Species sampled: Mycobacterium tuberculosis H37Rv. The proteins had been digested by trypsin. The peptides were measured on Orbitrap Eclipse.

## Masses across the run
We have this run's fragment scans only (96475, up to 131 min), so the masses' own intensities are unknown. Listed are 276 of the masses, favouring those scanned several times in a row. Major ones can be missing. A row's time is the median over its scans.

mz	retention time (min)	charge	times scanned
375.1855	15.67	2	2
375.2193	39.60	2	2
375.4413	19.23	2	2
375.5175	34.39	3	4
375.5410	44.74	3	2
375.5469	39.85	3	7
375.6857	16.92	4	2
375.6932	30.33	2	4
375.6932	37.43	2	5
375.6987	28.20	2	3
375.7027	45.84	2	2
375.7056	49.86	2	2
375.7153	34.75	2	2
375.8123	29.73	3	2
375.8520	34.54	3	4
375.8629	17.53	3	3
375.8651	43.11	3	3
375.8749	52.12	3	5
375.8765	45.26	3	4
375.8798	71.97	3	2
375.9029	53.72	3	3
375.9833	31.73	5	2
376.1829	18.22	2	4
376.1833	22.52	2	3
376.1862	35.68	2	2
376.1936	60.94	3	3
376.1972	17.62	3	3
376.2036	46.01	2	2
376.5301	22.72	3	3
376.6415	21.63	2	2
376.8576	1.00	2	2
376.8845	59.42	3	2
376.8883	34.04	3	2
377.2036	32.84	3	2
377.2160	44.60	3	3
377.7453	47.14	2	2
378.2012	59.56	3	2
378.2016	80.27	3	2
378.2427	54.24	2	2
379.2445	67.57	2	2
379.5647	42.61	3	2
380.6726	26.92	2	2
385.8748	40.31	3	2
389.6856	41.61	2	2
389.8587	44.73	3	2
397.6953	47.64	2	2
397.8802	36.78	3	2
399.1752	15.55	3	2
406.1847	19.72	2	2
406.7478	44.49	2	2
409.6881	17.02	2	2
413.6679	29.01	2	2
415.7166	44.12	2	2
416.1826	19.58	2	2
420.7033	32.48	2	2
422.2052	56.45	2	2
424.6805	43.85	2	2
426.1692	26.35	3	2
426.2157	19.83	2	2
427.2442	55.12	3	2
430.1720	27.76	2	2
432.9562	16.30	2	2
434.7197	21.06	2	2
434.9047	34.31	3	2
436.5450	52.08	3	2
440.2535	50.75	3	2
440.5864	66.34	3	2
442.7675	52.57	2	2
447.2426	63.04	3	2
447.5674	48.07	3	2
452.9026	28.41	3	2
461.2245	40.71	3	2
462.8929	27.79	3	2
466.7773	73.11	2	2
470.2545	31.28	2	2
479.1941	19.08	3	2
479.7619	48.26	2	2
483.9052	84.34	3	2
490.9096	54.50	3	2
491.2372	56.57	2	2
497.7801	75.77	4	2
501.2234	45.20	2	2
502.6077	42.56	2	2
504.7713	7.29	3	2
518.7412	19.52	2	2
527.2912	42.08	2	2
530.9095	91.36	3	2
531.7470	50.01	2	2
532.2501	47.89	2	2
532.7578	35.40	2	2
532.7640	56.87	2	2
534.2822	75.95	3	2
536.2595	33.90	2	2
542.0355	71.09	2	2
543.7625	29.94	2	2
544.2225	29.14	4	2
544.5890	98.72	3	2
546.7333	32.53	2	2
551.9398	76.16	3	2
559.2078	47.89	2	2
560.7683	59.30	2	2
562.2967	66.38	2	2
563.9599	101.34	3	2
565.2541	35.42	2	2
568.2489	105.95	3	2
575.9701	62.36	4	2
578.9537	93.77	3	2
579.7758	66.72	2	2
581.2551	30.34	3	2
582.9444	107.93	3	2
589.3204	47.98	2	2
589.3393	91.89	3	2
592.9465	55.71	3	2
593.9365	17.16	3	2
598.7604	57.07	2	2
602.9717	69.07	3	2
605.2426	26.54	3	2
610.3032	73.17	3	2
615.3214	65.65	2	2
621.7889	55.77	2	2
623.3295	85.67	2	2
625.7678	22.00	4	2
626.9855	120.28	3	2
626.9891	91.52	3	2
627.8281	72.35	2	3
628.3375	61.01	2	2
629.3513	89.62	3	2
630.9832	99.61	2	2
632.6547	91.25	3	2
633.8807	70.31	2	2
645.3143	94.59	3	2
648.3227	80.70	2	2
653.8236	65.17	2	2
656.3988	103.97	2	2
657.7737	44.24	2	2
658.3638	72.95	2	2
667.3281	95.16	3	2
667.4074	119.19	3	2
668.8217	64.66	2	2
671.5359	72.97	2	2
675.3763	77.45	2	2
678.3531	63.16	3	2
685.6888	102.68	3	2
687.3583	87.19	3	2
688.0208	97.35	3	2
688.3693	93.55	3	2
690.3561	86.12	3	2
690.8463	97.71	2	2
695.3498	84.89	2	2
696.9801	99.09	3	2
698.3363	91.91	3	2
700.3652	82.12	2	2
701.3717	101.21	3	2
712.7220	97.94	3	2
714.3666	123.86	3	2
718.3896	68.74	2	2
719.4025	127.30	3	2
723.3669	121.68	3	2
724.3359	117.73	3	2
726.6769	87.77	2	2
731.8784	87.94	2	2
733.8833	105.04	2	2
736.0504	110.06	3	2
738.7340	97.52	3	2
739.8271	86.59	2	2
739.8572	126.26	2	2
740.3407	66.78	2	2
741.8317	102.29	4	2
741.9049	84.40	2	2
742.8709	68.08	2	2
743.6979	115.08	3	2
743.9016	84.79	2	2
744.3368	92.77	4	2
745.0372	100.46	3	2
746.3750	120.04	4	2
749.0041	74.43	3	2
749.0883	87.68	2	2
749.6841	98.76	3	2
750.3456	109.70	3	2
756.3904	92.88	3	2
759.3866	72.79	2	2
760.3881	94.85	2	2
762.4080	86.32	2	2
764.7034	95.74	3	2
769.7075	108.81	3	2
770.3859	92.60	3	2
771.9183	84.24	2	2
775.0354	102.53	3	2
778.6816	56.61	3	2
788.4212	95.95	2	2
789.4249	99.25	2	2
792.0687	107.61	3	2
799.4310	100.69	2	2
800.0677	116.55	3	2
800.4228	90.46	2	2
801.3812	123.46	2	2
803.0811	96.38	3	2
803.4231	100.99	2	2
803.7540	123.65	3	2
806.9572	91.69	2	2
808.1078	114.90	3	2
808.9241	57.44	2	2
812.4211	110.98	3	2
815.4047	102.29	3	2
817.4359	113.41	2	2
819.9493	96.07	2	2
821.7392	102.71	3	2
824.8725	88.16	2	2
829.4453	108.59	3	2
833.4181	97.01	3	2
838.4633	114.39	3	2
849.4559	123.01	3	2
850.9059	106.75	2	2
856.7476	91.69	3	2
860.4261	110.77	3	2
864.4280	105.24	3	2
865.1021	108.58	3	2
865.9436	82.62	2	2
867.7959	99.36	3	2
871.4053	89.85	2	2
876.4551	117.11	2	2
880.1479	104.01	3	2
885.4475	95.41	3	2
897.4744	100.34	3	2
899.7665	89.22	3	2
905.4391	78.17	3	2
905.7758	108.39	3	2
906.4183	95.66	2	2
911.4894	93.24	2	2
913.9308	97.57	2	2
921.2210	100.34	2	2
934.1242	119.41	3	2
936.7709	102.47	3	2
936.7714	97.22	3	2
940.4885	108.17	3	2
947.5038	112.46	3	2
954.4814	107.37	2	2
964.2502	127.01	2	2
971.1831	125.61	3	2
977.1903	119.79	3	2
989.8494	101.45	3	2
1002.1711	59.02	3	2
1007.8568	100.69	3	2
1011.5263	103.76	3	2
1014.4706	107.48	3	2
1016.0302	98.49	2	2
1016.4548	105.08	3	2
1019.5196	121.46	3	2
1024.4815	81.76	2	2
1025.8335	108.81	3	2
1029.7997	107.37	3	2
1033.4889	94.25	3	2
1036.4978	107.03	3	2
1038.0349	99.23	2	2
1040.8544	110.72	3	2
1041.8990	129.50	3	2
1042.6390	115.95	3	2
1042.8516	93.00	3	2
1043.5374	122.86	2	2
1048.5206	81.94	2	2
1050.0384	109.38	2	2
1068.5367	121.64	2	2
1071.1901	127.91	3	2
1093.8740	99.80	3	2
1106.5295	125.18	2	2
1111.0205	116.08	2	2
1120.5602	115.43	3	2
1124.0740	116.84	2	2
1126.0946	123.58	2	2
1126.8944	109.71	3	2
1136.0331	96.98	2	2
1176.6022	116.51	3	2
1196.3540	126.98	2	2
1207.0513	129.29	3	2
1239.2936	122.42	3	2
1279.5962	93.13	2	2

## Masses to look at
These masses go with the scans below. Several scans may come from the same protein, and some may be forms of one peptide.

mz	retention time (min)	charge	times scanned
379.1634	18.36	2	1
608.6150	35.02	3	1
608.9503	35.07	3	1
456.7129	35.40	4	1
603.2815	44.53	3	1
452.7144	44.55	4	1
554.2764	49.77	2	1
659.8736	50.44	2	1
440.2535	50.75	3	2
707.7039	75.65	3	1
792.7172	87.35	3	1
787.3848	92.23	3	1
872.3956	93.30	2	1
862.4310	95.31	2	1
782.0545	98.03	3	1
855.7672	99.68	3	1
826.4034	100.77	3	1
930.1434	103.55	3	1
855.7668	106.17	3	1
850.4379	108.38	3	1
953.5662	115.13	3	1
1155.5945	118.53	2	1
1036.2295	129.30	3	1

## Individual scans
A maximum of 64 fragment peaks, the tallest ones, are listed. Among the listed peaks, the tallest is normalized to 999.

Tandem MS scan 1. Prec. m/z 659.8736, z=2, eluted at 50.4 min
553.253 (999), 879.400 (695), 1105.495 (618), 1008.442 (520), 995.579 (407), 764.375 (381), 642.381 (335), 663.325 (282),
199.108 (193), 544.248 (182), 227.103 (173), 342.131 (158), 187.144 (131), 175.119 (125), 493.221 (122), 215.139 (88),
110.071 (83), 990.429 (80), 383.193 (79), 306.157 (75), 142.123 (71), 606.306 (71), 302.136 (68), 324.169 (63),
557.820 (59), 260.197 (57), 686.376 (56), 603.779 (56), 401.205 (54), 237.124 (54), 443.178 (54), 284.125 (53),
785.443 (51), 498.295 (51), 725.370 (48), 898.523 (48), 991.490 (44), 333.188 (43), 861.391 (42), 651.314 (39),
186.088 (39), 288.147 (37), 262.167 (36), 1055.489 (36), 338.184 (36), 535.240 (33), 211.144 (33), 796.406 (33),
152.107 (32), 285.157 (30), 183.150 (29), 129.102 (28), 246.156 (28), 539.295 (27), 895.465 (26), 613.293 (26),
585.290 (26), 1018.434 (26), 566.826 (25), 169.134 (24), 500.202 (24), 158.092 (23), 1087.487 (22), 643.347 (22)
Likeliest peptide: VSHPIVFGHAVR, very likely, 90%
Marked peaks:
m/z 175.119: y1
m/z 539.295: y5
m/z 686.376: y6
m/z 785.443: y7
m/z 898.523: y8
m/z 995.579: y9
m/z 498.295: y9^2+
m/z 566.826: y10^2+
m/z 324.169: b3
m/z 158.092: y1-NH3
m/z 306.157: b3-H2O
m/z 110.071: immonium H
Likely interfering peptide: LTPEDTGLC[Carbamidomethyl]SAR, 2+, precursor 660.32. Ions: b2 215.139, y2 246.156, y3 333.188, y4 493.221, y5 606.306, y6 663.325, y7 764.375, y8 879.400, y9 1008.442, y10 1105.495

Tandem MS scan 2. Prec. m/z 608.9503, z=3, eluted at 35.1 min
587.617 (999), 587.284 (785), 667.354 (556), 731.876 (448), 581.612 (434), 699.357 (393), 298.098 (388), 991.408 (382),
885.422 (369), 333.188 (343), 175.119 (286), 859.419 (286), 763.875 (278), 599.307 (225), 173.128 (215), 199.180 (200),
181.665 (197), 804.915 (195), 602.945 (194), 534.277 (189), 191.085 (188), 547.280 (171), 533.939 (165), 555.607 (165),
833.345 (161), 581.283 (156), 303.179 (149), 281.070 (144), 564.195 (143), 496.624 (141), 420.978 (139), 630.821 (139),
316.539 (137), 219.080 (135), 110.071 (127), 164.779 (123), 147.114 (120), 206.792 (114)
Likeliest peptide: C[Carbamidomethyl]HEHRPELAM[Oxidation]VDSAR via the M+1 peak, very likely, 85%
Marked peaks:
m/z 175.119: y1
m/z 333.188: y3
m/z 547.280: y5
m/z 630.821: y11^2+
m/z 699.357: y12^2+
m/z 763.875: y13^2+
m/z 298.098: b2
m/z 564.195: b4
m/z 667.354: y12-CH4SO^2+
m/z 731.876: y13-CH4SO^2+
m/z 587.284: precursor-CH4SO^3+
m/z 602.945: precursor-NH3^3+
m/z 110.071: immonium H
m/z 587.617: precursor-CH4SO^3+ isotope

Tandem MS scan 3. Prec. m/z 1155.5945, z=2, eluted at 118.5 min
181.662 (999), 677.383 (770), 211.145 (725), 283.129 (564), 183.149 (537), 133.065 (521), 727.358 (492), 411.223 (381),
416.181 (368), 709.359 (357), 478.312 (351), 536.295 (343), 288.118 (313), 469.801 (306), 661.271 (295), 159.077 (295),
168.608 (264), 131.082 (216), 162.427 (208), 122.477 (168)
Likeliest peptide: SAEQPTIIYTLTDEAPLLATY, very likely, 90%
Marked peaks:
m/z 283.129: y2
m/z 677.383: y6
m/z 159.077: b2
m/z 288.118: b3
m/z 416.181: b4
m/z 727.358: b7
m/z 709.359: b7-H2O
m/z 131.082: a2
m/z 411.223: int. EAPL

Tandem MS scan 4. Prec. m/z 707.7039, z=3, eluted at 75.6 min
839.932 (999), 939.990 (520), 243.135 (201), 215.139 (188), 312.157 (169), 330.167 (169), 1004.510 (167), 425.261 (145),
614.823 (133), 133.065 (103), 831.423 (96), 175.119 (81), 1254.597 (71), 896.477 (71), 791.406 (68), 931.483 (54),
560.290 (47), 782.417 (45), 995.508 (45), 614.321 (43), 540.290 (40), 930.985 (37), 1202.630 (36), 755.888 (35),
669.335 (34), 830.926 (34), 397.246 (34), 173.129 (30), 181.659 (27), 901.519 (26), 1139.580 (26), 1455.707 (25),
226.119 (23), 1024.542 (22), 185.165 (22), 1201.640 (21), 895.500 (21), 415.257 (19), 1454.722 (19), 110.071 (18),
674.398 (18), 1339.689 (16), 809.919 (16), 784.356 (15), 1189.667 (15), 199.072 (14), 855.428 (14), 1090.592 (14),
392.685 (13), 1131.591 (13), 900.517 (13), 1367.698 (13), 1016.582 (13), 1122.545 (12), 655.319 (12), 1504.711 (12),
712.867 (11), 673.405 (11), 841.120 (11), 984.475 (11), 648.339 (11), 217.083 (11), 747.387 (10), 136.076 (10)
Likeliest peptide: IESLPASQRDEIIEDLHR, near certain, 99%
Marked peaks:
m/z 175.119: y1
m/z 425.261: y3
m/z 540.290: y4
m/z 669.335: y5
m/z 782.417: y6
m/z 895.500: y7
m/z 1024.542: y8
m/z 1139.580: y9
m/z 648.339: y10^2+
m/z 755.888: y12^2+
m/z 839.932: y14^2+
m/z 896.477: y15^2+
m/z 939.990: y16^2+
m/z 1004.510: y17^2+
m/z 243.135: b2
m/z 330.167: b3
m/z 1339.689: b12
m/z 791.406: b14^2+
m/z 1122.545: y9-NH3
m/z 830.926: y14-H2O^2+
m/z 831.423: y14-NH3^2+
m/z 930.985: y16-H2O^2+
m/z 931.483: y16-NH3^2+
m/z 995.508: y17-H2O^2+
m/z 312.157: b3-H2O
m/z 215.139: a2
m/z 199.072: int. ES-H2O
m/z 217.083: int. ES
m/z 655.319: int. PASQRD
m/z 110.071: immonium H

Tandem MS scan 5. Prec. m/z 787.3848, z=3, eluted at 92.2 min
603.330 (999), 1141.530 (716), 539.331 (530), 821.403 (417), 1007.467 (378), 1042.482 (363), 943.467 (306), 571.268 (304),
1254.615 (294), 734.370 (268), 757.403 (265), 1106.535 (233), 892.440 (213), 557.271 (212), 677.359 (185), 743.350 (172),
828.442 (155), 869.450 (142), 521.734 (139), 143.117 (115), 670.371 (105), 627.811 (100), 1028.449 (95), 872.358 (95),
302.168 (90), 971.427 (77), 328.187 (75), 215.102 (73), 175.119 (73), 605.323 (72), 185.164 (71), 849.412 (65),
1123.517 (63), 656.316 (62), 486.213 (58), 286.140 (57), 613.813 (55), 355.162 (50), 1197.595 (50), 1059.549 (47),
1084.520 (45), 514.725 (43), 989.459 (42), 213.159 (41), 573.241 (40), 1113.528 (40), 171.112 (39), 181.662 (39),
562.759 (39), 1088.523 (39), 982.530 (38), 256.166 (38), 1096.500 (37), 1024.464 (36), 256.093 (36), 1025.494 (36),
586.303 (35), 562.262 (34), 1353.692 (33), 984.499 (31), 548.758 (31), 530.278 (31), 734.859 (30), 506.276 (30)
Likeliest peptide: GISNFHSPSDVIVDASMPAM[Oxidation]IR, near certain, 99%
Marked peaks:
m/z 175.119: y1
m/z 506.276: y4
m/z 603.330: y5
m/z 302.168: y5^2+
m/z 734.370: y6
m/z 821.403: y7
m/z 892.440: y8
m/z 1007.467: y9
m/z 1106.535: y10
m/z 171.112: b2
m/z 656.316: b6
m/z 743.350: b7
m/z 521.734: b10^2+
m/z 1141.530: b11
m/z 571.268: b11^2+
m/z 1254.615: b12
m/z 627.811: b12^2+
m/z 1353.692: b13
m/z 734.859: b14^2+
m/z 539.331: y5-CH4SO
m/z 586.303: y5-NH3
m/z 670.371: y6-CH4SO
m/z 757.403: y7-CH4SO
m/z 828.442: y8-CH4SO
m/z 943.467: y9-CH4SO
m/z 989.459: y9-H2O
m/z 1088.523: y10-H2O
m/z 355.162: b4-NH3
m/z 1123.517: b11-H2O
m/z 562.262: b11-H2O^2+
m/z 562.759: b11-NH3^2+
m/z 1084.520: b21-H2O^2+
m/z 143.117: a2
m/z 1113.528: a11
m/z 185.164: int. VI-CO
m/z 213.159: int. VI
m/z 215.102: int. DV
m/z 286.140: int. VDA
m/z 328.187: int. DVI
m/z 486.213: int. SNFH
Likely interfering peptide: AALAAAGVQPETVGVVEAHGTGTPIGDPIEYR, 4+, precursor 787.41. Ions: b3 256.166, y5 677.359, y7 849.412, y9 1059.549

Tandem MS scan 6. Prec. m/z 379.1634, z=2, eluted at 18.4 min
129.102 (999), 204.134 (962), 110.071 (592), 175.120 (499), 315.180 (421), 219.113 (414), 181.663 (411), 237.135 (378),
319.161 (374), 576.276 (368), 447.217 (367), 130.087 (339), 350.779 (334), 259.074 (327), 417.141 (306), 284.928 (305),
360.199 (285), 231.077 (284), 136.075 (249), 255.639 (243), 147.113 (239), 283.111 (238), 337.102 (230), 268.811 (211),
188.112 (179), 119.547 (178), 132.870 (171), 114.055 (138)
Likeliest peptide: M[Oxidation]YGADGK, near certain, 99%
Marked peaks:
m/z 147.113: y1
m/z 204.134: y2
m/z 319.161: y3
m/z 447.217: y5
m/z 129.102: y1-H2O
m/z 130.087: y1-NH3
m/z 283.111: a2
m/z 136.075: immonium Y

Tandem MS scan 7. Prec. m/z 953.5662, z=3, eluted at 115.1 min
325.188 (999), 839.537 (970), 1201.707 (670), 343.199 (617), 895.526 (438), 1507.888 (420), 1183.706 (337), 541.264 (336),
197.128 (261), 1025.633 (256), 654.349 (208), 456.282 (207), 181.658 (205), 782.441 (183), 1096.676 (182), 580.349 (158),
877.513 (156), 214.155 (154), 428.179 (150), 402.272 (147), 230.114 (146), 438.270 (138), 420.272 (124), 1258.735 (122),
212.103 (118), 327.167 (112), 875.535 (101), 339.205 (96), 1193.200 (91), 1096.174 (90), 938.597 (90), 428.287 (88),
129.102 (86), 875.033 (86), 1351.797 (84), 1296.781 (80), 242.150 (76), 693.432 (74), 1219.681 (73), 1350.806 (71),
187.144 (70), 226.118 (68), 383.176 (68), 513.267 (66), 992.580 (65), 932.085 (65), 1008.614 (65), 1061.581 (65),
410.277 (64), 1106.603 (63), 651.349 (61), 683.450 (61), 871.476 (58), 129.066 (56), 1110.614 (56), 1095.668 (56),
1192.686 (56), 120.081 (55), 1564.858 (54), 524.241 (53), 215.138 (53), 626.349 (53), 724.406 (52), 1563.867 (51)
Likeliest peptide: LTQLPDTNIIKLPNISASVPQLVAAIK via the M+1 peak, near certain, 99%
Marked peaks:
m/z 402.272: y4
m/z 839.537: y8
m/z 420.272: y8^2+
m/z 938.597: y9
m/z 1025.633: y10
m/z 1096.676: y11
m/z 1183.706: y12
m/z 1296.781: y13
m/z 1507.888: y15
m/z 875.033: y17^2+
m/z 1095.668: y21^2+
m/z 1201.707: y23^2+
m/z 215.138: b2
m/z 343.199: b3
m/z 456.282: b4
m/z 1350.806: b12
m/z 129.102: y1-H2O
m/z 1008.614: y10-NH3
m/z 1193.200: y23-NH3^2+
m/z 197.128: b2-H2O
m/z 325.188: b3-H2O
m/z 438.270: b4-H2O
m/z 187.144: a2
m/z 428.287: a4
m/z 212.103: int. PN
m/z 214.155: int. QL-CO
m/z 226.118: int. PQ
m/z 230.114: int. TQ
m/z 242.150: int. QL
m/z 339.205: int. QLP
m/z 428.179: int. PDTN
m/z 541.264: int. PDTNI
m/z 580.349: int. PQLVAA
m/z 654.349: int. PDTNII
m/z 875.535: y17^2+ isotope
m/z 1096.174: y21^2+ isotope

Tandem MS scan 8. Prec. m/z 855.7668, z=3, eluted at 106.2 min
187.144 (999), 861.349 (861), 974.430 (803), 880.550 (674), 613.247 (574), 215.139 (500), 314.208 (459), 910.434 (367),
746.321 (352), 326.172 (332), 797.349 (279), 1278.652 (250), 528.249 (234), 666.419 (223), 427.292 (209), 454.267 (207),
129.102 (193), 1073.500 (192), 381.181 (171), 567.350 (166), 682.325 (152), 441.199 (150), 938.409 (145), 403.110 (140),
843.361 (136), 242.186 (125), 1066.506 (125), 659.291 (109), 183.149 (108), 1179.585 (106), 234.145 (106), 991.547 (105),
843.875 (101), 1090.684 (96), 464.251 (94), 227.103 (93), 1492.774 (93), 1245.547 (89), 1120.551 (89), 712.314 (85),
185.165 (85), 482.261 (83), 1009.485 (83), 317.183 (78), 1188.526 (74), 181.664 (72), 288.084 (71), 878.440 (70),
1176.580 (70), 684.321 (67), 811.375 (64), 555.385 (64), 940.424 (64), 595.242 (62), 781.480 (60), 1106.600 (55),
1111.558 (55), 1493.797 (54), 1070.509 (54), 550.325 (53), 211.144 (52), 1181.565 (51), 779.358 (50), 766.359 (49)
Likeliest peptide: TIVLKPEVPLDDGDVIDSMFM[Oxidation]SK, near certain, 99%
Marked peaks:
m/z 234.145: y2
m/z 381.181: y3
m/z 528.249: y4
m/z 659.291: y5
m/z 746.321: y6
m/z 861.349: y7
m/z 974.430: y8
m/z 1073.500: y9
m/z 1188.526: y10
m/z 1245.547: y11
m/z 215.139: b2
m/z 314.208: b3
m/z 427.292: b4
m/z 555.385: b5
m/z 781.480: b7
m/z 880.550: b8
m/z 1090.684: b10
m/z 129.102: y1-H2O
m/z 317.183: y3-CH4SO
m/z 464.251: y4-CH4SO
m/z 682.325: y6-CH4SO
m/z 797.349: y7-CH4SO
m/z 910.434: y8-CH4SO
m/z 187.144: a2
m/z 183.149: int. PL-CO
m/z 211.144: int. PL
m/z 227.103: int. PE
m/z 242.186: int. LK
m/z 288.084: int. DDG
m/z 326.172: int. PEV
m/z 403.110: int. DDGD
m/z 441.199: int. PLDD
m/z 454.267: int. KPEV
m/z 613.247: int. PLDDGD

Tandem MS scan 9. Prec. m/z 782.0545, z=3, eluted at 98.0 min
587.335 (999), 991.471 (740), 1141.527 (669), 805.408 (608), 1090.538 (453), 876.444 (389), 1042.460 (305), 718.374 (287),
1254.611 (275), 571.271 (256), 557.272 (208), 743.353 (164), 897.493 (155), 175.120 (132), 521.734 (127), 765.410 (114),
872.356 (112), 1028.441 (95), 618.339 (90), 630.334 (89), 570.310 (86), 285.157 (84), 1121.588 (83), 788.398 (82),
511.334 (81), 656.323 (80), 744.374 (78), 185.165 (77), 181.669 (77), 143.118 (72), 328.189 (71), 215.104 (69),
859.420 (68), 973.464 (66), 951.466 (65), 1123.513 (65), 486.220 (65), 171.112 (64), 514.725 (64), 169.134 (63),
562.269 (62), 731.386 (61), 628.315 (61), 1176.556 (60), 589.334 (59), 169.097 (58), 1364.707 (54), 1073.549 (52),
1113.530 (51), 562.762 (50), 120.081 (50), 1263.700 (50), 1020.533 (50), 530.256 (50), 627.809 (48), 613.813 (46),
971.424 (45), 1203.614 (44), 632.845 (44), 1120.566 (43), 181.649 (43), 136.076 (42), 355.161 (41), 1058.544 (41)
Against scan 5, the neutral mass is about 15.99 Da lighter. The peaks in common include scan 5's b2, b7, b10^2+, b11, b11^2+, b12, b12^2+ and y1. Moved by the same mass: that scan's y5 to 587.335, y6 to 718.374, y7 to 805.408, y8 to 876.444, y9 to 991.471.
Likeliest peptide: GISNFHSPSDVIVDASMPAMIR, near certain, 99%
Marked peaks:
m/z 175.120: y1
m/z 587.335: y5
m/z 718.374: y6
m/z 805.408: y7
m/z 876.444: y8
m/z 991.471: y9
m/z 1090.538: y10
m/z 1203.614: y11
m/z 171.112: b2
m/z 743.353: b7
m/z 1042.460: b10
m/z 521.734: b10^2+
m/z 1141.527: b11
m/z 571.271: b11^2+
m/z 1254.611: b12
m/z 627.809: b12^2+
m/z 570.310: y5-NH3
m/z 859.420: y8-NH3
m/z 973.464: y9-H2O
m/z 355.161: b4-NH3
m/z 1123.513: b11-H2O
m/z 143.118: a2
m/z 1113.530: a11
m/z 169.097: int. PA
m/z 328.189: int. DVI
m/z 120.081: immonium F
m/z 628.315: b12^2+ isotope
Likely interfering peptide: VDYRPITDSEAM[Oxidation]DAFGLLC[Carbamidomethyl]R, 3+, precursor 782.37. Ions: b2 215.104, y5 618.339, y6 765.410, y8 951.466, b10 1176.556

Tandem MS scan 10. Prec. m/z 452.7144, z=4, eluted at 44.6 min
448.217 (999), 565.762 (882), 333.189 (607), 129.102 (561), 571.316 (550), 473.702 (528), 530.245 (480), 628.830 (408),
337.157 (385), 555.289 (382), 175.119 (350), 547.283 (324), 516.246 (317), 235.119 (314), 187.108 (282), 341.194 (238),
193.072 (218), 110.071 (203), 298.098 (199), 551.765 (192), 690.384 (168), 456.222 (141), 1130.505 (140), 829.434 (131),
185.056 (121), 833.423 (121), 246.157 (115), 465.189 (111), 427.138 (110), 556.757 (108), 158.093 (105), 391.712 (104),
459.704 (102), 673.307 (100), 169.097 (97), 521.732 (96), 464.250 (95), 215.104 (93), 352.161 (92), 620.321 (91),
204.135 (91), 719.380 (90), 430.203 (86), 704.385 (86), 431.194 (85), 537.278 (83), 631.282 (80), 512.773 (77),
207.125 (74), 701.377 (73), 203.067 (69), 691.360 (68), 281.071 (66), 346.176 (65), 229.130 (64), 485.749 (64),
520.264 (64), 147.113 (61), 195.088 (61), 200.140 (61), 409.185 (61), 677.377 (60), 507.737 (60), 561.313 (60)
Likeliest peptide: C[Carbamidomethyl]HEHRPELAMVDSAR, near certain, 99%
Marked peaks:
m/z 175.119: y1
m/z 246.157: y2
m/z 333.189: y3
m/z 448.217: y4
m/z 547.283: y5
m/z 691.360: y12^2+
m/z 298.098: b2
m/z 427.138: b3
m/z 409.185: b6^2+
m/z 473.702: b7^2+
m/z 530.245: b8^2+
m/z 565.762: b9^2+
m/z 631.282: b10^2+
m/z 158.093: y1-NH3
m/z 229.130: y2-NH3
m/z 430.203: y4-H2O
m/z 431.194: y4-NH3
m/z 465.189: b7-NH3^2+
m/z 521.732: b8-NH3^2+
m/z 556.757: b9-H2O^2+
m/z 185.056: int. DS-H2O
m/z 187.108: int. VD-CO
m/z 203.067: int. DS
m/z 215.104: int. VD
m/z 520.264: int. EHRP
m/z 110.071: immonium H

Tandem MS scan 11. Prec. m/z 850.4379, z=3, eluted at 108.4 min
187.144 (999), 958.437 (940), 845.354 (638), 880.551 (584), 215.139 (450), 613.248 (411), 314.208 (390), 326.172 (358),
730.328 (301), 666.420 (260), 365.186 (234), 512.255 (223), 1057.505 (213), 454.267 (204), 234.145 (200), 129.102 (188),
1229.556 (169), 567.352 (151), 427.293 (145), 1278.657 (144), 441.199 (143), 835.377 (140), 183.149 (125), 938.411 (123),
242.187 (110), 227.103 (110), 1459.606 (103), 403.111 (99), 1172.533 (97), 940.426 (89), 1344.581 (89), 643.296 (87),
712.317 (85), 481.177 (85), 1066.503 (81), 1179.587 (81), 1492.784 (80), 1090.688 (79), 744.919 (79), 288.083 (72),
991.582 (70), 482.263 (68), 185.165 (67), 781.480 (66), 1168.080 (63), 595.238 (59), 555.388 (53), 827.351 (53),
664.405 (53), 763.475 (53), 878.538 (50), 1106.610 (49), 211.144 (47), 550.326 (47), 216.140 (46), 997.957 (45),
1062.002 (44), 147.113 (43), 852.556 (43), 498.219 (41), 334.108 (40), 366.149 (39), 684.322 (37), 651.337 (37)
Compared with scan 8, the neutral mass is about 15.99 Da lighter. Recurring here: that scan's b2, b3, b4, b5, b7, b8, b10 and y2. Moved by the same mass: scan 8's y3 to 365.186, y4 to 512.255, y5 to 643.296, y6 to 730.328, y7 to 845.354.
Likeliest peptide: TIVLKPEVPLDDGDVIDSMFMSK, near certain, 99%
Marked peaks:
m/z 147.113: y1
m/z 234.145: y2
m/z 365.186: y3
m/z 512.255: y4
m/z 643.296: y5
m/z 730.328: y6
m/z 845.354: y7
m/z 958.437: y8
m/z 1057.505: y9
m/z 1172.533: y10
m/z 1229.556: y11
m/z 1344.581: y12
m/z 1459.606: y13
m/z 835.377: y15^2+
m/z 997.957: y18^2+
m/z 1062.002: y19^2+
m/z 1168.080: y21^2+
m/z 215.139: b2
m/z 314.208: b3
m/z 427.293: b4
m/z 555.388: b5
m/z 781.480: b7
m/z 880.551: b8
m/z 1090.688: b10
m/z 1492.784: b14
m/z 129.102: y1-H2O
m/z 712.317: y6-H2O
m/z 827.351: y7-H2O
m/z 940.426: y8-H2O
m/z 763.475: b7-H2O
m/z 187.144: a2
m/z 852.556: a8
m/z 183.149: int. PL-CO
m/z 211.144: int. PL
m/z 227.103: int. PE
m/z 242.187: int. LK
m/z 288.083: int. DDG
m/z 326.172: int. PEV
m/z 334.108: int. DSM
m/z 366.149: int. SMF
m/z 403.111: int. DDGD
m/z 441.199: int. PLDD
m/z 454.267: int. KPEV
m/z 481.177: int. DSMF
m/z 498.219: int. PLDDG
m/z 613.248: int. PLDDGD
m/z 651.337: int. PEVPLD
m/z 216.140: b2 isotope

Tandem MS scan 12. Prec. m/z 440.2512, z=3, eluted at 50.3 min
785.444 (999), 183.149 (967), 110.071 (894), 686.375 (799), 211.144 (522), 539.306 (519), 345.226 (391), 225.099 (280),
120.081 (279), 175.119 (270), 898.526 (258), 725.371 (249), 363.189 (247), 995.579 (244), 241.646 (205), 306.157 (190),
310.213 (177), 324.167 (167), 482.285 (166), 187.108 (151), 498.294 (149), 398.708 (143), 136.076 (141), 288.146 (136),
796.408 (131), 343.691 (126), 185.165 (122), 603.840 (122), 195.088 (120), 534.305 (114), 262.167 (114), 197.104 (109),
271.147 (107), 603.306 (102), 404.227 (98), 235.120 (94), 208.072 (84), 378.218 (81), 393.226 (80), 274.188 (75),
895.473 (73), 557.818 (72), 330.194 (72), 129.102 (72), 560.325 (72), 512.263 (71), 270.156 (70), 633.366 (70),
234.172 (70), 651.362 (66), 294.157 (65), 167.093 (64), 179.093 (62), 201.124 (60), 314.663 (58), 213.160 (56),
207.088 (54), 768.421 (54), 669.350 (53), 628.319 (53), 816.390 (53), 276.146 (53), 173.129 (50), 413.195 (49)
The same neutral mass as scan 1, at another charge and at about the same time. The peaks in common include scan 1's b3, y1, y5, y6, y7, y8, y9 and y9^2+.
Likeliest peptide: VSHPIVFGHAVR, near certain, 99%
Marked peaks:
m/z 175.119: y1
m/z 274.188: y2
m/z 345.226: y3
m/z 482.285: y4
m/z 241.646: y4^2+
m/z 539.306: y5
m/z 270.156: y5^2+
m/z 686.375: y6
m/z 343.691: y6^2+
m/z 785.444: y7
m/z 393.226: y7^2+
m/z 898.526: y8
m/z 995.579: y9
m/z 498.294: y9^2+
m/z 378.218: y10^3+
m/z 187.108: b2
m/z 324.167: b3
m/z 534.305: b5
m/z 669.350: y6-NH3
m/z 768.421: y7-NH3
m/z 306.157: b3-H2O
m/z 167.093: int. GH-CO
m/z 183.149: int. PI-CO
m/z 185.165: int. IV-CO
m/z 195.088: int. GH
m/z 197.104: int. SH-CO
m/z 207.088: int. SH-H2O
m/z 211.144: int. PI
m/z 213.160: int. IV
m/z 225.099: int. SH
m/z 235.120: int. HP
m/z 310.213: int. PIV
m/z 413.195: int. FGHA
m/z 651.362: int. PIVFGH
m/z 110.071: immonium H
m/z 120.081: immonium F
Likely interfering peptide: DVPLVAPSHATGR, 3+, precursor 440.57. Ions: y4 404.227, y6 628.319, y7 725.371, y8 796.408, y9 895.473

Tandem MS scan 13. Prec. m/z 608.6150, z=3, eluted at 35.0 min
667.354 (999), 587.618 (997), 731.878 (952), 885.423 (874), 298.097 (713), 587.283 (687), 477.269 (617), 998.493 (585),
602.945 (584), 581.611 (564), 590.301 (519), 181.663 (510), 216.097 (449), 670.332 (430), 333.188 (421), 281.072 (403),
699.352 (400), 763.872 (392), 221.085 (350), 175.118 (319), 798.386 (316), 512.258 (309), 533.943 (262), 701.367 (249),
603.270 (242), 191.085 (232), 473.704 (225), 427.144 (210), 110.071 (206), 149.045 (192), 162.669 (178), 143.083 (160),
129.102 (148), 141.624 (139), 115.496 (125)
Compared with scan 10, this peptide measures about 15.99 Da heavier. Recurring here: scan 10's b2, b3, b7^2+, y1 and y3. Moved by the same mass, divided by the ion's charge: that scan's y12^2+ to 699.352.
Likeliest peptide: C[Carbamidomethyl]HEHRPELAM[Oxidation]VDSAR, very likely, 90%
Marked peaks:
m/z 175.118: y1
m/z 333.188: y3
m/z 699.352: y12^2+
m/z 763.872: y13^2+
m/z 298.097: b2
m/z 427.144: b3
m/z 473.704: b7^2+
m/z 216.097: y4-NH3^2+
m/z 667.354: y12-CH4SO^2+
m/z 731.878: y13-CH4SO^2+
m/z 587.283: precursor-CH4SO^3+
m/z 110.071: immonium H
m/z 587.618: precursor-CH4SO^3+ isotope

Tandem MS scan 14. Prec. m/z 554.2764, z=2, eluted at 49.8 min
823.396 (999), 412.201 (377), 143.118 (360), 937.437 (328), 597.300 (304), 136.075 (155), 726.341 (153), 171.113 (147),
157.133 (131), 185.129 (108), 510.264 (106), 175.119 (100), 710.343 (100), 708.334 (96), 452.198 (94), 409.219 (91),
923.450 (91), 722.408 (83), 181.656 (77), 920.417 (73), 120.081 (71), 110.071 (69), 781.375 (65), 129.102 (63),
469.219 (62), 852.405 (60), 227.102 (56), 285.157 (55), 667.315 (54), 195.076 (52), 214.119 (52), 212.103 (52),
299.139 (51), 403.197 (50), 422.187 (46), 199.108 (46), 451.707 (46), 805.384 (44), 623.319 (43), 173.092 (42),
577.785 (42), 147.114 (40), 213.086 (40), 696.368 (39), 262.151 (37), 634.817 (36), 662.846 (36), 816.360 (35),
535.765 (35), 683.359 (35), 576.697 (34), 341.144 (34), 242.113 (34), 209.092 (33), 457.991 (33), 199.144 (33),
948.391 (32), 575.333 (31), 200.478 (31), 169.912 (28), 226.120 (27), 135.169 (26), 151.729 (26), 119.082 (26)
Likeliest peptide: AVNPESTFSR, near certain, 99%
Marked peaks:
m/z 175.119: y1
m/z 262.151: y2
m/z 409.219: y3
m/z 510.264: y4
m/z 597.300: y5
m/z 726.341: y6
m/z 823.396: y7
m/z 412.201: y7^2+
m/z 937.437: y8
m/z 469.219: y8^2+
m/z 171.113: b2
m/z 285.157: b3
m/z 708.334: y6-H2O
m/z 805.384: y7-H2O
m/z 403.197: y7-H2O^2+
m/z 920.417: y8-NH3
m/z 143.118: a2
m/z 199.108: int. PE-CO
m/z 209.092: int. PE-H2O
m/z 212.103: int. NP
m/z 214.119: int. VN
m/z 227.102: int. PE
m/z 341.144: int. NPE
m/z 120.081: immonium F

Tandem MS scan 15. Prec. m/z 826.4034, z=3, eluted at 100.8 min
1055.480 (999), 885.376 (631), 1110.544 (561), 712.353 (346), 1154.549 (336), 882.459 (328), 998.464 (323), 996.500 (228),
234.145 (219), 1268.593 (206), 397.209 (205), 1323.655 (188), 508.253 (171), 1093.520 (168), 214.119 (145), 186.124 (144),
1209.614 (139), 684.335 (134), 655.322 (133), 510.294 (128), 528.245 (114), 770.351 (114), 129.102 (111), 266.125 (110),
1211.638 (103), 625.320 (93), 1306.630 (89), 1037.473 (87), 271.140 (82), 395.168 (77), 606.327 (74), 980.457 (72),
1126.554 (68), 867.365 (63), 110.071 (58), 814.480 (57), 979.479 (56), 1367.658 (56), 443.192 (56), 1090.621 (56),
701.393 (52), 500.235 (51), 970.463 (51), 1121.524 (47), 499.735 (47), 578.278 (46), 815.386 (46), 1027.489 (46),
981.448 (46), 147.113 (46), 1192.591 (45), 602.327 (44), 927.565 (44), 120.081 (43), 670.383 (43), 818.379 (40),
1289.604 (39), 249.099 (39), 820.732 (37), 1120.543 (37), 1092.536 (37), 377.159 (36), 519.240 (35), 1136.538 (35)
Likeliest peptide: HQELFDDLGVNVNNGLSDLYSK, near certain, 99%
Marked peaks:
m/z 147.113: y1
m/z 234.145: y2
m/z 397.209: y3
m/z 510.294: y4
m/z 625.320: y5
m/z 712.353: y6
m/z 882.459: y8
m/z 996.500: y9
m/z 1110.544: y10
m/z 1209.614: y11
m/z 1323.655: y12
m/z 266.125: b2
m/z 395.168: b3
m/z 508.253: b4
m/z 655.322: b5
m/z 770.351: b6
m/z 885.376: b7
m/z 443.192: b7^2+
m/z 998.464: b8
m/z 499.735: b8^2+
m/z 1055.480: b9
m/z 528.245: b9^2+
m/z 1154.549: b10
m/z 1268.593: b11
m/z 1367.658: b12
m/z 684.335: b12^2+
m/z 129.102: y1-H2O
m/z 979.479: y9-NH3
m/z 1092.536: y10-H2O
m/z 1093.520: y10-NH3
m/z 1192.591: y11-NH3
m/z 1306.630: y12-NH3
m/z 249.099: b2-NH3
m/z 377.159: b3-H2O
m/z 867.365: b7-H2O
m/z 980.457: b8-H2O
m/z 1037.473: b9-H2O
m/z 519.240: b9-H2O^2+
m/z 1136.538: b10-H2O
m/z 818.379: b15-NH3^2+
m/z 970.463: a8
m/z 1027.489: a9
m/z 1126.554: a10
m/z 820.732: precursor-NH3^3+
m/z 186.124: int. VN-CO
m/z 214.119: int. VN
m/z 271.140: int. GVN
m/z 110.071: immonium H
m/z 120.081: immonium F
m/z 500.235: b8^2+ isotope
Likely interfering peptide: DSC[Carbamidomethyl]EAYLLVALENR, 2+, precursor 826.90. Ions: y5 602.327, y6 701.393, y7 814.480, y8 927.565, y9 1090.621

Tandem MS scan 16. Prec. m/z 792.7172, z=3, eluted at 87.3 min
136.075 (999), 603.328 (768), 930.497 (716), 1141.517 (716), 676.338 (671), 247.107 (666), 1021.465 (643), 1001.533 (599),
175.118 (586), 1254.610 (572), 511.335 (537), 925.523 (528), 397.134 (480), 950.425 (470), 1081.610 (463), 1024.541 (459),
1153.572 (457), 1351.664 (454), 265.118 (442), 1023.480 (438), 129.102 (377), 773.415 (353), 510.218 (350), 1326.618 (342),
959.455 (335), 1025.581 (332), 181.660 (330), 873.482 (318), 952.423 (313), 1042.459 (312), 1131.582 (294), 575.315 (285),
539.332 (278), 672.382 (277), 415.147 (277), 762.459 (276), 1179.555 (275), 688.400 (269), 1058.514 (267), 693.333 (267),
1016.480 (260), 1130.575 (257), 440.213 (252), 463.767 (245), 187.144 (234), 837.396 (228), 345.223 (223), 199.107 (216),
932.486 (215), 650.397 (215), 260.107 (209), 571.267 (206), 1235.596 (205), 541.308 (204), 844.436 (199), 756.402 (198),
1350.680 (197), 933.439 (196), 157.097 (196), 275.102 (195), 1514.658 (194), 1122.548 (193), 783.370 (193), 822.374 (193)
Relative to scan 5, this peptide measures about 16.00 Da heavier. Shared peaks include that scan's b11, b11^2+, b12, y1 and y5. Moved by the same mass: that scan's y7 to 837.396.
Likeliest peptide: GISNFHSPSDVIVDASM[Oxidation]PAM[Oxidation]IR, very likely, 90%
Marked peaks:
m/z 175.118: y1
m/z 603.328: y5
m/z 837.396: y7
m/z 1235.596: y11
m/z 1042.459: b10
m/z 1141.517: b11
m/z 571.267: b11^2+
m/z 1254.610: b12
m/z 539.332: y5-CH4SO
m/z 844.436: y8-CH4SO
m/z 959.455: y9-CH4SO

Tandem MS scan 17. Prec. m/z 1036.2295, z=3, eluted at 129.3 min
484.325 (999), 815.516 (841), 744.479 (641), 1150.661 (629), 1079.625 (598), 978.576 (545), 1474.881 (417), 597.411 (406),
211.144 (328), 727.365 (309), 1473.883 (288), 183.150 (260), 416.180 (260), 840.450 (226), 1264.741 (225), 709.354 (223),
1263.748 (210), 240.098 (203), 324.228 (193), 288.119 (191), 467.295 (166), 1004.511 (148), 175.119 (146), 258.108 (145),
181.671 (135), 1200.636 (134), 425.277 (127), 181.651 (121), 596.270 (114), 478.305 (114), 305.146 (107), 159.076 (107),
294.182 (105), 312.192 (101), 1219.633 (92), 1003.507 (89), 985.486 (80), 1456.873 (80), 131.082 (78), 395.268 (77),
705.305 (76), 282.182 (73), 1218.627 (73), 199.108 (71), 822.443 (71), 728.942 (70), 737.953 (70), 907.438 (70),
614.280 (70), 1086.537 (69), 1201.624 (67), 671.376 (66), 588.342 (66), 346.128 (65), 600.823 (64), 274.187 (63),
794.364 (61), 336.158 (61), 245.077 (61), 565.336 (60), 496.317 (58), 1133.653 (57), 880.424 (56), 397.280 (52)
Compared with scan 3, the neutral mass is about 796.49 Da heavier. Shared peaks include scan 3's b2, b3, b4 and b7. Moved by the same mass: that scan's y2 to 1079.625 (y9 here), y6 to 1473.883 (y13 here).
Likeliest peptide: SAEQPTIIYTLTDEAPLLATYAFLPIVR, near certain, 99%
Marked peaks:
m/z 175.119: y1
m/z 274.187: y2
m/z 484.325: y4
m/z 597.411: y5
m/z 744.479: y6
m/z 815.516: y7
m/z 978.576: y8
m/z 1079.625: y9
m/z 1150.661: y10
m/z 1263.748: y11
m/z 1473.883: y13
m/z 159.076: b2
m/z 288.119: b3
m/z 416.180: b4
m/z 614.280: b6
m/z 727.365: b7
m/z 840.450: b8
m/z 1003.507: b9
m/z 467.295: y4-NH3
m/z 1456.873: y13-NH3
m/z 728.942: y13-NH3^2+
m/z 596.270: b6-H2O
m/z 709.354: b7-H2O
m/z 822.443: b8-H2O
m/z 1086.537: b10-H2O
m/z 131.082: a2
m/z 183.150: int. PL-CO
m/z 199.108: int. PT
m/z 211.144: int. PL
m/z 240.098: int. EQ-H2O
m/z 245.077: int. DE
m/z 258.108: int. EQ
m/z 282.182: int. APL
m/z 294.182: int. PTI-H2O
m/z 312.192: int. PTI
m/z 324.228: int. PLL
m/z 336.158: int. ATY
m/z 395.268: int. APLL
m/z 425.277: int. PTII
m/z 496.317: int. PLLAT
m/z 588.342: int. PTIIY
m/z 1264.741: y11 isotope
m/z 1474.881: y13 isotope

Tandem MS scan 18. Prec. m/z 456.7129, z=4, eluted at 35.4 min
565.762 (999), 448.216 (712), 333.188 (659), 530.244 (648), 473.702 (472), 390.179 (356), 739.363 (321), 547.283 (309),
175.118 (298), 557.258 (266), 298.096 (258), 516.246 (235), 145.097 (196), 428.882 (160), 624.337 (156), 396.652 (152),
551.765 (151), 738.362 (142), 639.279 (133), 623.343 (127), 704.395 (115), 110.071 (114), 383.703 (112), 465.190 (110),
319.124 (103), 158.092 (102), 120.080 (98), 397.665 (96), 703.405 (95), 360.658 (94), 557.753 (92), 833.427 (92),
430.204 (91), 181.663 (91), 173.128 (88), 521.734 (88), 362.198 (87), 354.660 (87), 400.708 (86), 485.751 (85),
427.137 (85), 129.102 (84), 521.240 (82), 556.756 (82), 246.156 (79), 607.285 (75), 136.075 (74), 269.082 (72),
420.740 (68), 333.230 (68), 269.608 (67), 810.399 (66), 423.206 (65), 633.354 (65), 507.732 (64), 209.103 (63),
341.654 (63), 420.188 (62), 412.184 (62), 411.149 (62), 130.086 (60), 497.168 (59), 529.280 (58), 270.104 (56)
The same neutral mass as scan 13, at another charge and at about the same time. Shared peaks include that scan's b2, b3, b7^2+, y1 and y3.
Likeliest peptide: C[Carbamidomethyl]HEHRPELAM[Oxidation]VDSAR, near certain, 99%
Marked peaks:
m/z 175.118: y1
m/z 246.156: y2
m/z 333.188: y3
m/z 448.216: y4
m/z 547.283: y5
m/z 298.096: b2
m/z 427.137: b3
m/z 360.658: b5^2+
m/z 473.702: b7^2+
m/z 530.244: b8^2+
m/z 565.762: b9^2+
m/z 639.279: b10^2+
m/z 158.092: y1-NH3
m/z 430.204: y4-H2O
m/z 465.190: b7-NH3^2+
m/z 521.240: b8-H2O^2+
m/z 521.734: b8-NH3^2+
m/z 556.756: b9-H2O^2+
m/z 270.104: a2
m/z 110.071: immonium H

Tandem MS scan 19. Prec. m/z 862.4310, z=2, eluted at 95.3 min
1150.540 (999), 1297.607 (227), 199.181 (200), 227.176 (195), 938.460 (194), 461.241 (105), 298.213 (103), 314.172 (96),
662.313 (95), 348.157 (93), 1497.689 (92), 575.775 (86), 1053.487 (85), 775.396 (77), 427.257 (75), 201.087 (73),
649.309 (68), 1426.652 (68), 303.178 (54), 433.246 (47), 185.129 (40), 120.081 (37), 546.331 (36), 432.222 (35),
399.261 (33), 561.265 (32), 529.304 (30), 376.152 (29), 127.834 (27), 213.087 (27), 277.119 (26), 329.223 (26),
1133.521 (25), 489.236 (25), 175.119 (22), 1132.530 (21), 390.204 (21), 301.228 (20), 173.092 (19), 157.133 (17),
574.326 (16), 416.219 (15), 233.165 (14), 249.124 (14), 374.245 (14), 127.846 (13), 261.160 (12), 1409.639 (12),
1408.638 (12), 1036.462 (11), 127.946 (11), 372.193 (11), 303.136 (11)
Likeliest peptide: ILAEFPDYLTEEQR, near certain, 99%
Marked peaks:
m/z 175.119: y1
m/z 303.178: y2
m/z 432.222: y3
m/z 561.265: y4
m/z 662.313: y5
m/z 775.396: y6
m/z 938.460: y7
m/z 1053.487: y8
m/z 1150.540: y9
m/z 575.775: y9^2+
m/z 1297.607: y10
m/z 649.309: y10^2+
m/z 1426.652: y11
m/z 1497.689: y12
m/z 227.176: b2
m/z 298.213: b3
m/z 427.257: b4
m/z 574.326: b5
m/z 1036.462: y8-NH3
m/z 1132.530: y9-H2O
m/z 1133.521: y9-NH3
m/z 1408.638: y11-H2O
m/z 1409.639: y11-NH3
m/z 199.181: a2
m/z 399.261: a4
m/z 546.331: a5
m/z 157.133: int. LA-CO
m/z 173.092: int. AE-CO
m/z 185.129: int. LA
m/z 201.087: int. AE
m/z 213.087: int. PD
m/z 249.124: int. EF-CO
m/z 277.119: int. EF
m/z 314.172: int. LAE
m/z 348.157: int. AEF
m/z 376.152: int. PDY
m/z 461.241: int. LAEF
m/z 489.236: int. PDYL
m/z 120.081: immonium F

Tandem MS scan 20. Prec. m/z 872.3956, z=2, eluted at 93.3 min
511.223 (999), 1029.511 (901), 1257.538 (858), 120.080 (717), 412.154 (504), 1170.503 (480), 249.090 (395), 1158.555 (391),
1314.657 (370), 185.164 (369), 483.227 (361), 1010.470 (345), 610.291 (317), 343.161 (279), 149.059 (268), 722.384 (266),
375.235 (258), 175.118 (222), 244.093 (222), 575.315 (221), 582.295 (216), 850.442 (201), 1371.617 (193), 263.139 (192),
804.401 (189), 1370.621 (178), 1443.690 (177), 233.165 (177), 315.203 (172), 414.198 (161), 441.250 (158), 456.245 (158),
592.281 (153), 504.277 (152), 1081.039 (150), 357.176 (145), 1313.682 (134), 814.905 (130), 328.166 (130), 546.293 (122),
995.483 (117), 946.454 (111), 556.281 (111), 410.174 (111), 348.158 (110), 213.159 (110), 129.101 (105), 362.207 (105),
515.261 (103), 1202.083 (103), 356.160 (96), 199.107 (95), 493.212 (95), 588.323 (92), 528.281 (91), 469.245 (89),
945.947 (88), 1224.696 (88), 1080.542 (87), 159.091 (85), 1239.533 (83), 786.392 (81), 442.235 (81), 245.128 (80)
Likeliest peptide: no reliable match

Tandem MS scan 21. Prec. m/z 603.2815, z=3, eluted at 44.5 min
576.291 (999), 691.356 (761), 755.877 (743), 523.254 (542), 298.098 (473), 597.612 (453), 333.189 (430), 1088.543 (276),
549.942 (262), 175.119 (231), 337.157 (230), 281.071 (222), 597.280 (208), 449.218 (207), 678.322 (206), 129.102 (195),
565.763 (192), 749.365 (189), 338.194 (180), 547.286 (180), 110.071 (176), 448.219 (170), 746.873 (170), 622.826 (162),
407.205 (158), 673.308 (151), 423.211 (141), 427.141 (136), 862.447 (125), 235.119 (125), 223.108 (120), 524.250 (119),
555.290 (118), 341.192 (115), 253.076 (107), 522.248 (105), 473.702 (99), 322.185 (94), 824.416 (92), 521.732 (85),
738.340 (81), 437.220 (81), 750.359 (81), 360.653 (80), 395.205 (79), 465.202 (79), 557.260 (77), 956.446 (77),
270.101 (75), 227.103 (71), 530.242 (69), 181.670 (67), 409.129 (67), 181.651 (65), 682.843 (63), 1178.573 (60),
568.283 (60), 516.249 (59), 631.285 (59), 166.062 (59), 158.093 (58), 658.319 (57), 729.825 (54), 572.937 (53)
Same neutral mass as scan 10, at another charge and at about the same time. The peaks in common include scan 10's b8^2+, b9^2+, b10^2+, y1, y3, y4, y5 and y12^2+.
Likeliest peptide: C[Carbamidomethyl]HEHRPELAMVDSAR, near certain, 99%
Marked peaks:
m/z 175.119: y1
m/z 333.189: y3
m/z 448.219: y4
m/z 547.286: y5
m/z 678.322: y6
m/z 749.365: y7
m/z 862.447: y8
m/z 1088.543: y10
m/z 622.826: y11^2+
m/z 691.356: y12^2+
m/z 755.877: y13^2+
m/z 824.416: y14^2+
m/z 549.942: y14^3+
m/z 298.098: b2
m/z 427.141: b3
m/z 360.653: b5^2+
m/z 473.702: b7^2+
m/z 530.242: b8^2+
m/z 565.763: b9^2+
m/z 631.285: b10^2+
m/z 158.093: y1-NH3
m/z 423.211: y8-NH3^2+
m/z 682.843: y12-NH3^2+
m/z 746.873: y13-H2O^2+
m/z 409.129: b3-H2O
m/z 521.732: b8-NH3^2+
m/z 729.825: b12-NH3^2+
m/z 270.101: a2
m/z 597.280: precursor-H2O^3+
m/z 597.612: precursor-NH3^3+
m/z 227.103: int. PE
m/z 110.071: immonium H

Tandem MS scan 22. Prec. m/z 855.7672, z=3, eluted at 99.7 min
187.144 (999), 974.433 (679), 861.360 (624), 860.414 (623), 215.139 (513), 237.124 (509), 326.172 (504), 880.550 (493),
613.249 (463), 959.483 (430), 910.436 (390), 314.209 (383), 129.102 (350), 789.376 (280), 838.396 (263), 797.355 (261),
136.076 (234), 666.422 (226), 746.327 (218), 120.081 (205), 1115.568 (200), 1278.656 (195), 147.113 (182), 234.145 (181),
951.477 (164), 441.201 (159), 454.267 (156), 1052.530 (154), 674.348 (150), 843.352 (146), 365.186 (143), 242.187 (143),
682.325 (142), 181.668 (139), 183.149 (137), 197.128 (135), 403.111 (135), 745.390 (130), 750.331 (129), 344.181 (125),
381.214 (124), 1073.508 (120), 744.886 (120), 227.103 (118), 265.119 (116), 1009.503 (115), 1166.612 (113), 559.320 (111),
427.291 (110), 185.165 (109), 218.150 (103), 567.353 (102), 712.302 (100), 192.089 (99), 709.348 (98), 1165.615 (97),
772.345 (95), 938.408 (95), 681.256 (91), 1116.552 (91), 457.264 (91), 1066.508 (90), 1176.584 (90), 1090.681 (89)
Same precursor as scan 8, but 6 min earlier. A modification may sit on another residue here, which would move the fragments between the two sites. Recurring here: that scan's b3, b4, b8, b10, y2, y6, y8 and y9.
Likeliest peptide: TIVLKPEVPLDDGDVIDSM[Oxidation]FMSK, very likely, 95%
Marked peaks:
m/z 147.113: y1
m/z 234.145: y2
m/z 365.186: y3
m/z 746.327: y6
m/z 974.433: y8
m/z 1073.508: y9
m/z 215.139: b2
m/z 314.209: b3
m/z 427.291: b4
m/z 880.550: b8
m/z 1090.681: b10
m/z 129.102: y1-H2O
m/z 682.325: y6-CH4SO
m/z 797.355: y7-CH4SO
m/z 910.436: y8-CH4SO
m/z 1009.503: y9-CH4SO
m/z 197.128: b2-H2O
m/z 187.144: a2
m/z 326.172: int. PEV
m/z 403.111: int. DDGD
m/z 441.201: int. PLDD
m/z 454.267: int. KPEV
m/z 613.249: int. PLDDGD
m/z 120.081: immonium F

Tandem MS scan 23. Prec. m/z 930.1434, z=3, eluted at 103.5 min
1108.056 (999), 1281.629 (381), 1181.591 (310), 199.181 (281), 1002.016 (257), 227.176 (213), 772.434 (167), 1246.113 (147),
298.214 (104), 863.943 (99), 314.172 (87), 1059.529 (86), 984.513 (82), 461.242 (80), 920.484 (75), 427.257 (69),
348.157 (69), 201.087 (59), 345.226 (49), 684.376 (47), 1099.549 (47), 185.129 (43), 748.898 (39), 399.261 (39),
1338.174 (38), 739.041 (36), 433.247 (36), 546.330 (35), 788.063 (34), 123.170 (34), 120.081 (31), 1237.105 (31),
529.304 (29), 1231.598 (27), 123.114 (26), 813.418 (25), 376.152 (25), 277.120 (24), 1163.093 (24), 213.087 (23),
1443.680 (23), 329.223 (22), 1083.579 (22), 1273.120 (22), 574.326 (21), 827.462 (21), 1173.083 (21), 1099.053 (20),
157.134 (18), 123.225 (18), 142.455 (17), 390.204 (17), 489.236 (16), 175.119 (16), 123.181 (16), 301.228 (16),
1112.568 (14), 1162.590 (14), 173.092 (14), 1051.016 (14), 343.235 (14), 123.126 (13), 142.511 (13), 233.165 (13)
Compared with scan 19, the neutral mass is about 1064.56 Da heavier. Recurring here: that scan's b2, b3, b4, b5 and y1. Moved by the same mass, divided by the ion's charge: scan 19's y9^2+ to 1108.056 (y19^2+ here), y10^2+ to 1181.591 (y20^2+ here).
Likeliest peptide: ILAEFPDYLTEEQRVPDNLAELGR, near certain, 99%
Marked peaks:
m/z 175.119: y1
m/z 345.226: y3
m/z 772.434: y7
m/z 984.513: y9
m/z 1083.579: y10
m/z 684.376: y12^2+
m/z 748.898: y13^2+
m/z 813.418: y14^2+
m/z 863.943: y15^2+
m/z 920.484: y16^2+
m/z 1002.016: y17^2+
m/z 1059.529: y18^2+
m/z 1108.056: y19^2+
m/z 1181.591: y20^2+
m/z 1246.113: y21^2+
m/z 1281.629: y22^2+
m/z 1338.174: y23^2+
m/z 227.176: b2
m/z 298.214: b3
m/z 427.257: b4
m/z 574.326: b5
m/z 1051.016: y18-NH3^2+
m/z 1099.053: y19-H2O^2+
m/z 1099.549: y19-NH3^2+
m/z 1173.083: y20-NH3^2+
m/z 1237.105: y21-H2O^2+
m/z 1273.120: y22-NH3^2+
m/z 199.181: a2
m/z 399.261: a4
m/z 546.330: a5
m/z 157.134: int. LA-CO
m/z 173.092: int. AE-CO
m/z 185.129: int. LA
m/z 201.087: int. AE
m/z 213.087: int. PD
m/z 277.120: int. EF
m/z 314.172: int. LAE
m/z 348.157: int. AEF
m/z 376.152: int. PDY
m/z 461.242: int. LAEF
m/z 489.236: int. PDYL
m/z 120.081: immonium F

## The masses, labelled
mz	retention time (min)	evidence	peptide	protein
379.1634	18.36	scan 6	M[Oxidation]YGADGK	icd-2
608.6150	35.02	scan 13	C[Carbamidomethyl]HEHRPELAM[Oxidation]VDSAR	icd-2
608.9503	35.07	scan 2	C[Carbamidomethyl]HEHRPELAM[Oxidation]VDSAR via the M+1 peak	icd-2
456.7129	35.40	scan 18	C[Carbamidomethyl]HEHRPELAM[Oxidation]VDSAR	icd-2
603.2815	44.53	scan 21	C[Carbamidomethyl]HEHRPELAMVDSAR	icd-2
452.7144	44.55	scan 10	C[Carbamidomethyl]HEHRPELAMVDSAR	icd-2
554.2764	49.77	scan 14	AVNPESTFSR	icd-2
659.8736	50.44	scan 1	VSHPIVFGHAVR	icd-2
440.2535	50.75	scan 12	VSHPIVFGHAVR	icd-2
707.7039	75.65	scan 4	IESLPASQRDEIIEDLHR	icd-2
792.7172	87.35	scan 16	GISNFHSPSDVIVDASM[Oxidation]PAM[Oxidation]IR	icd-2
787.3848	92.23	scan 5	GISNFHSPSDVIVDASMPAM[Oxidation]IR	icd-2
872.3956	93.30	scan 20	unassigned	-
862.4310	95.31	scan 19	ILAEFPDYLTEEQR	icd-2
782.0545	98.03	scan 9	GISNFHSPSDVIVDASMPAMIR	icd-2
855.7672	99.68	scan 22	TIVLKPEVPLDDGDVIDSM[Oxidation]FMSK	icd-2
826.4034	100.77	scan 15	HQELFDDLGVNVNNGLSDLYSK	icd-2
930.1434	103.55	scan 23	ILAEFPDYLTEEQRVPDNLAELGR	icd-2
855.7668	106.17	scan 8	TIVLKPEVPLDDGDVIDSMFM[Oxidation]SK	icd-2
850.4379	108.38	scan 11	TIVLKPEVPLDDGDVIDSMFMSK	icd-2
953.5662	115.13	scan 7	LTQLPDTNIIKLPNISASVPQLVAAIK via the M+1 peak	icd-2
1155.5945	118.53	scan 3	SAEQPTIIYTLTDEAPLLATY	icd-2
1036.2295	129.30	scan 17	SAEQPTIIYTLTDEAPLLATYAFLPIVR	icd-2

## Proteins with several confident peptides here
- Scans 1, 2, 3, 4, 5, 6, 7, 8, 9, 10, 11, 12, 13, 14, 15, 16, 17, 18, 19, 21, 22 and 23: 13 peptides of Isocitrate dehydrogenase [NADP] 2 (icd-2, O53611). These scans cover residues 2-29, 50-100, 209-231, 263-274, 284-360, 365-371 and 377-386 of its 745 residues.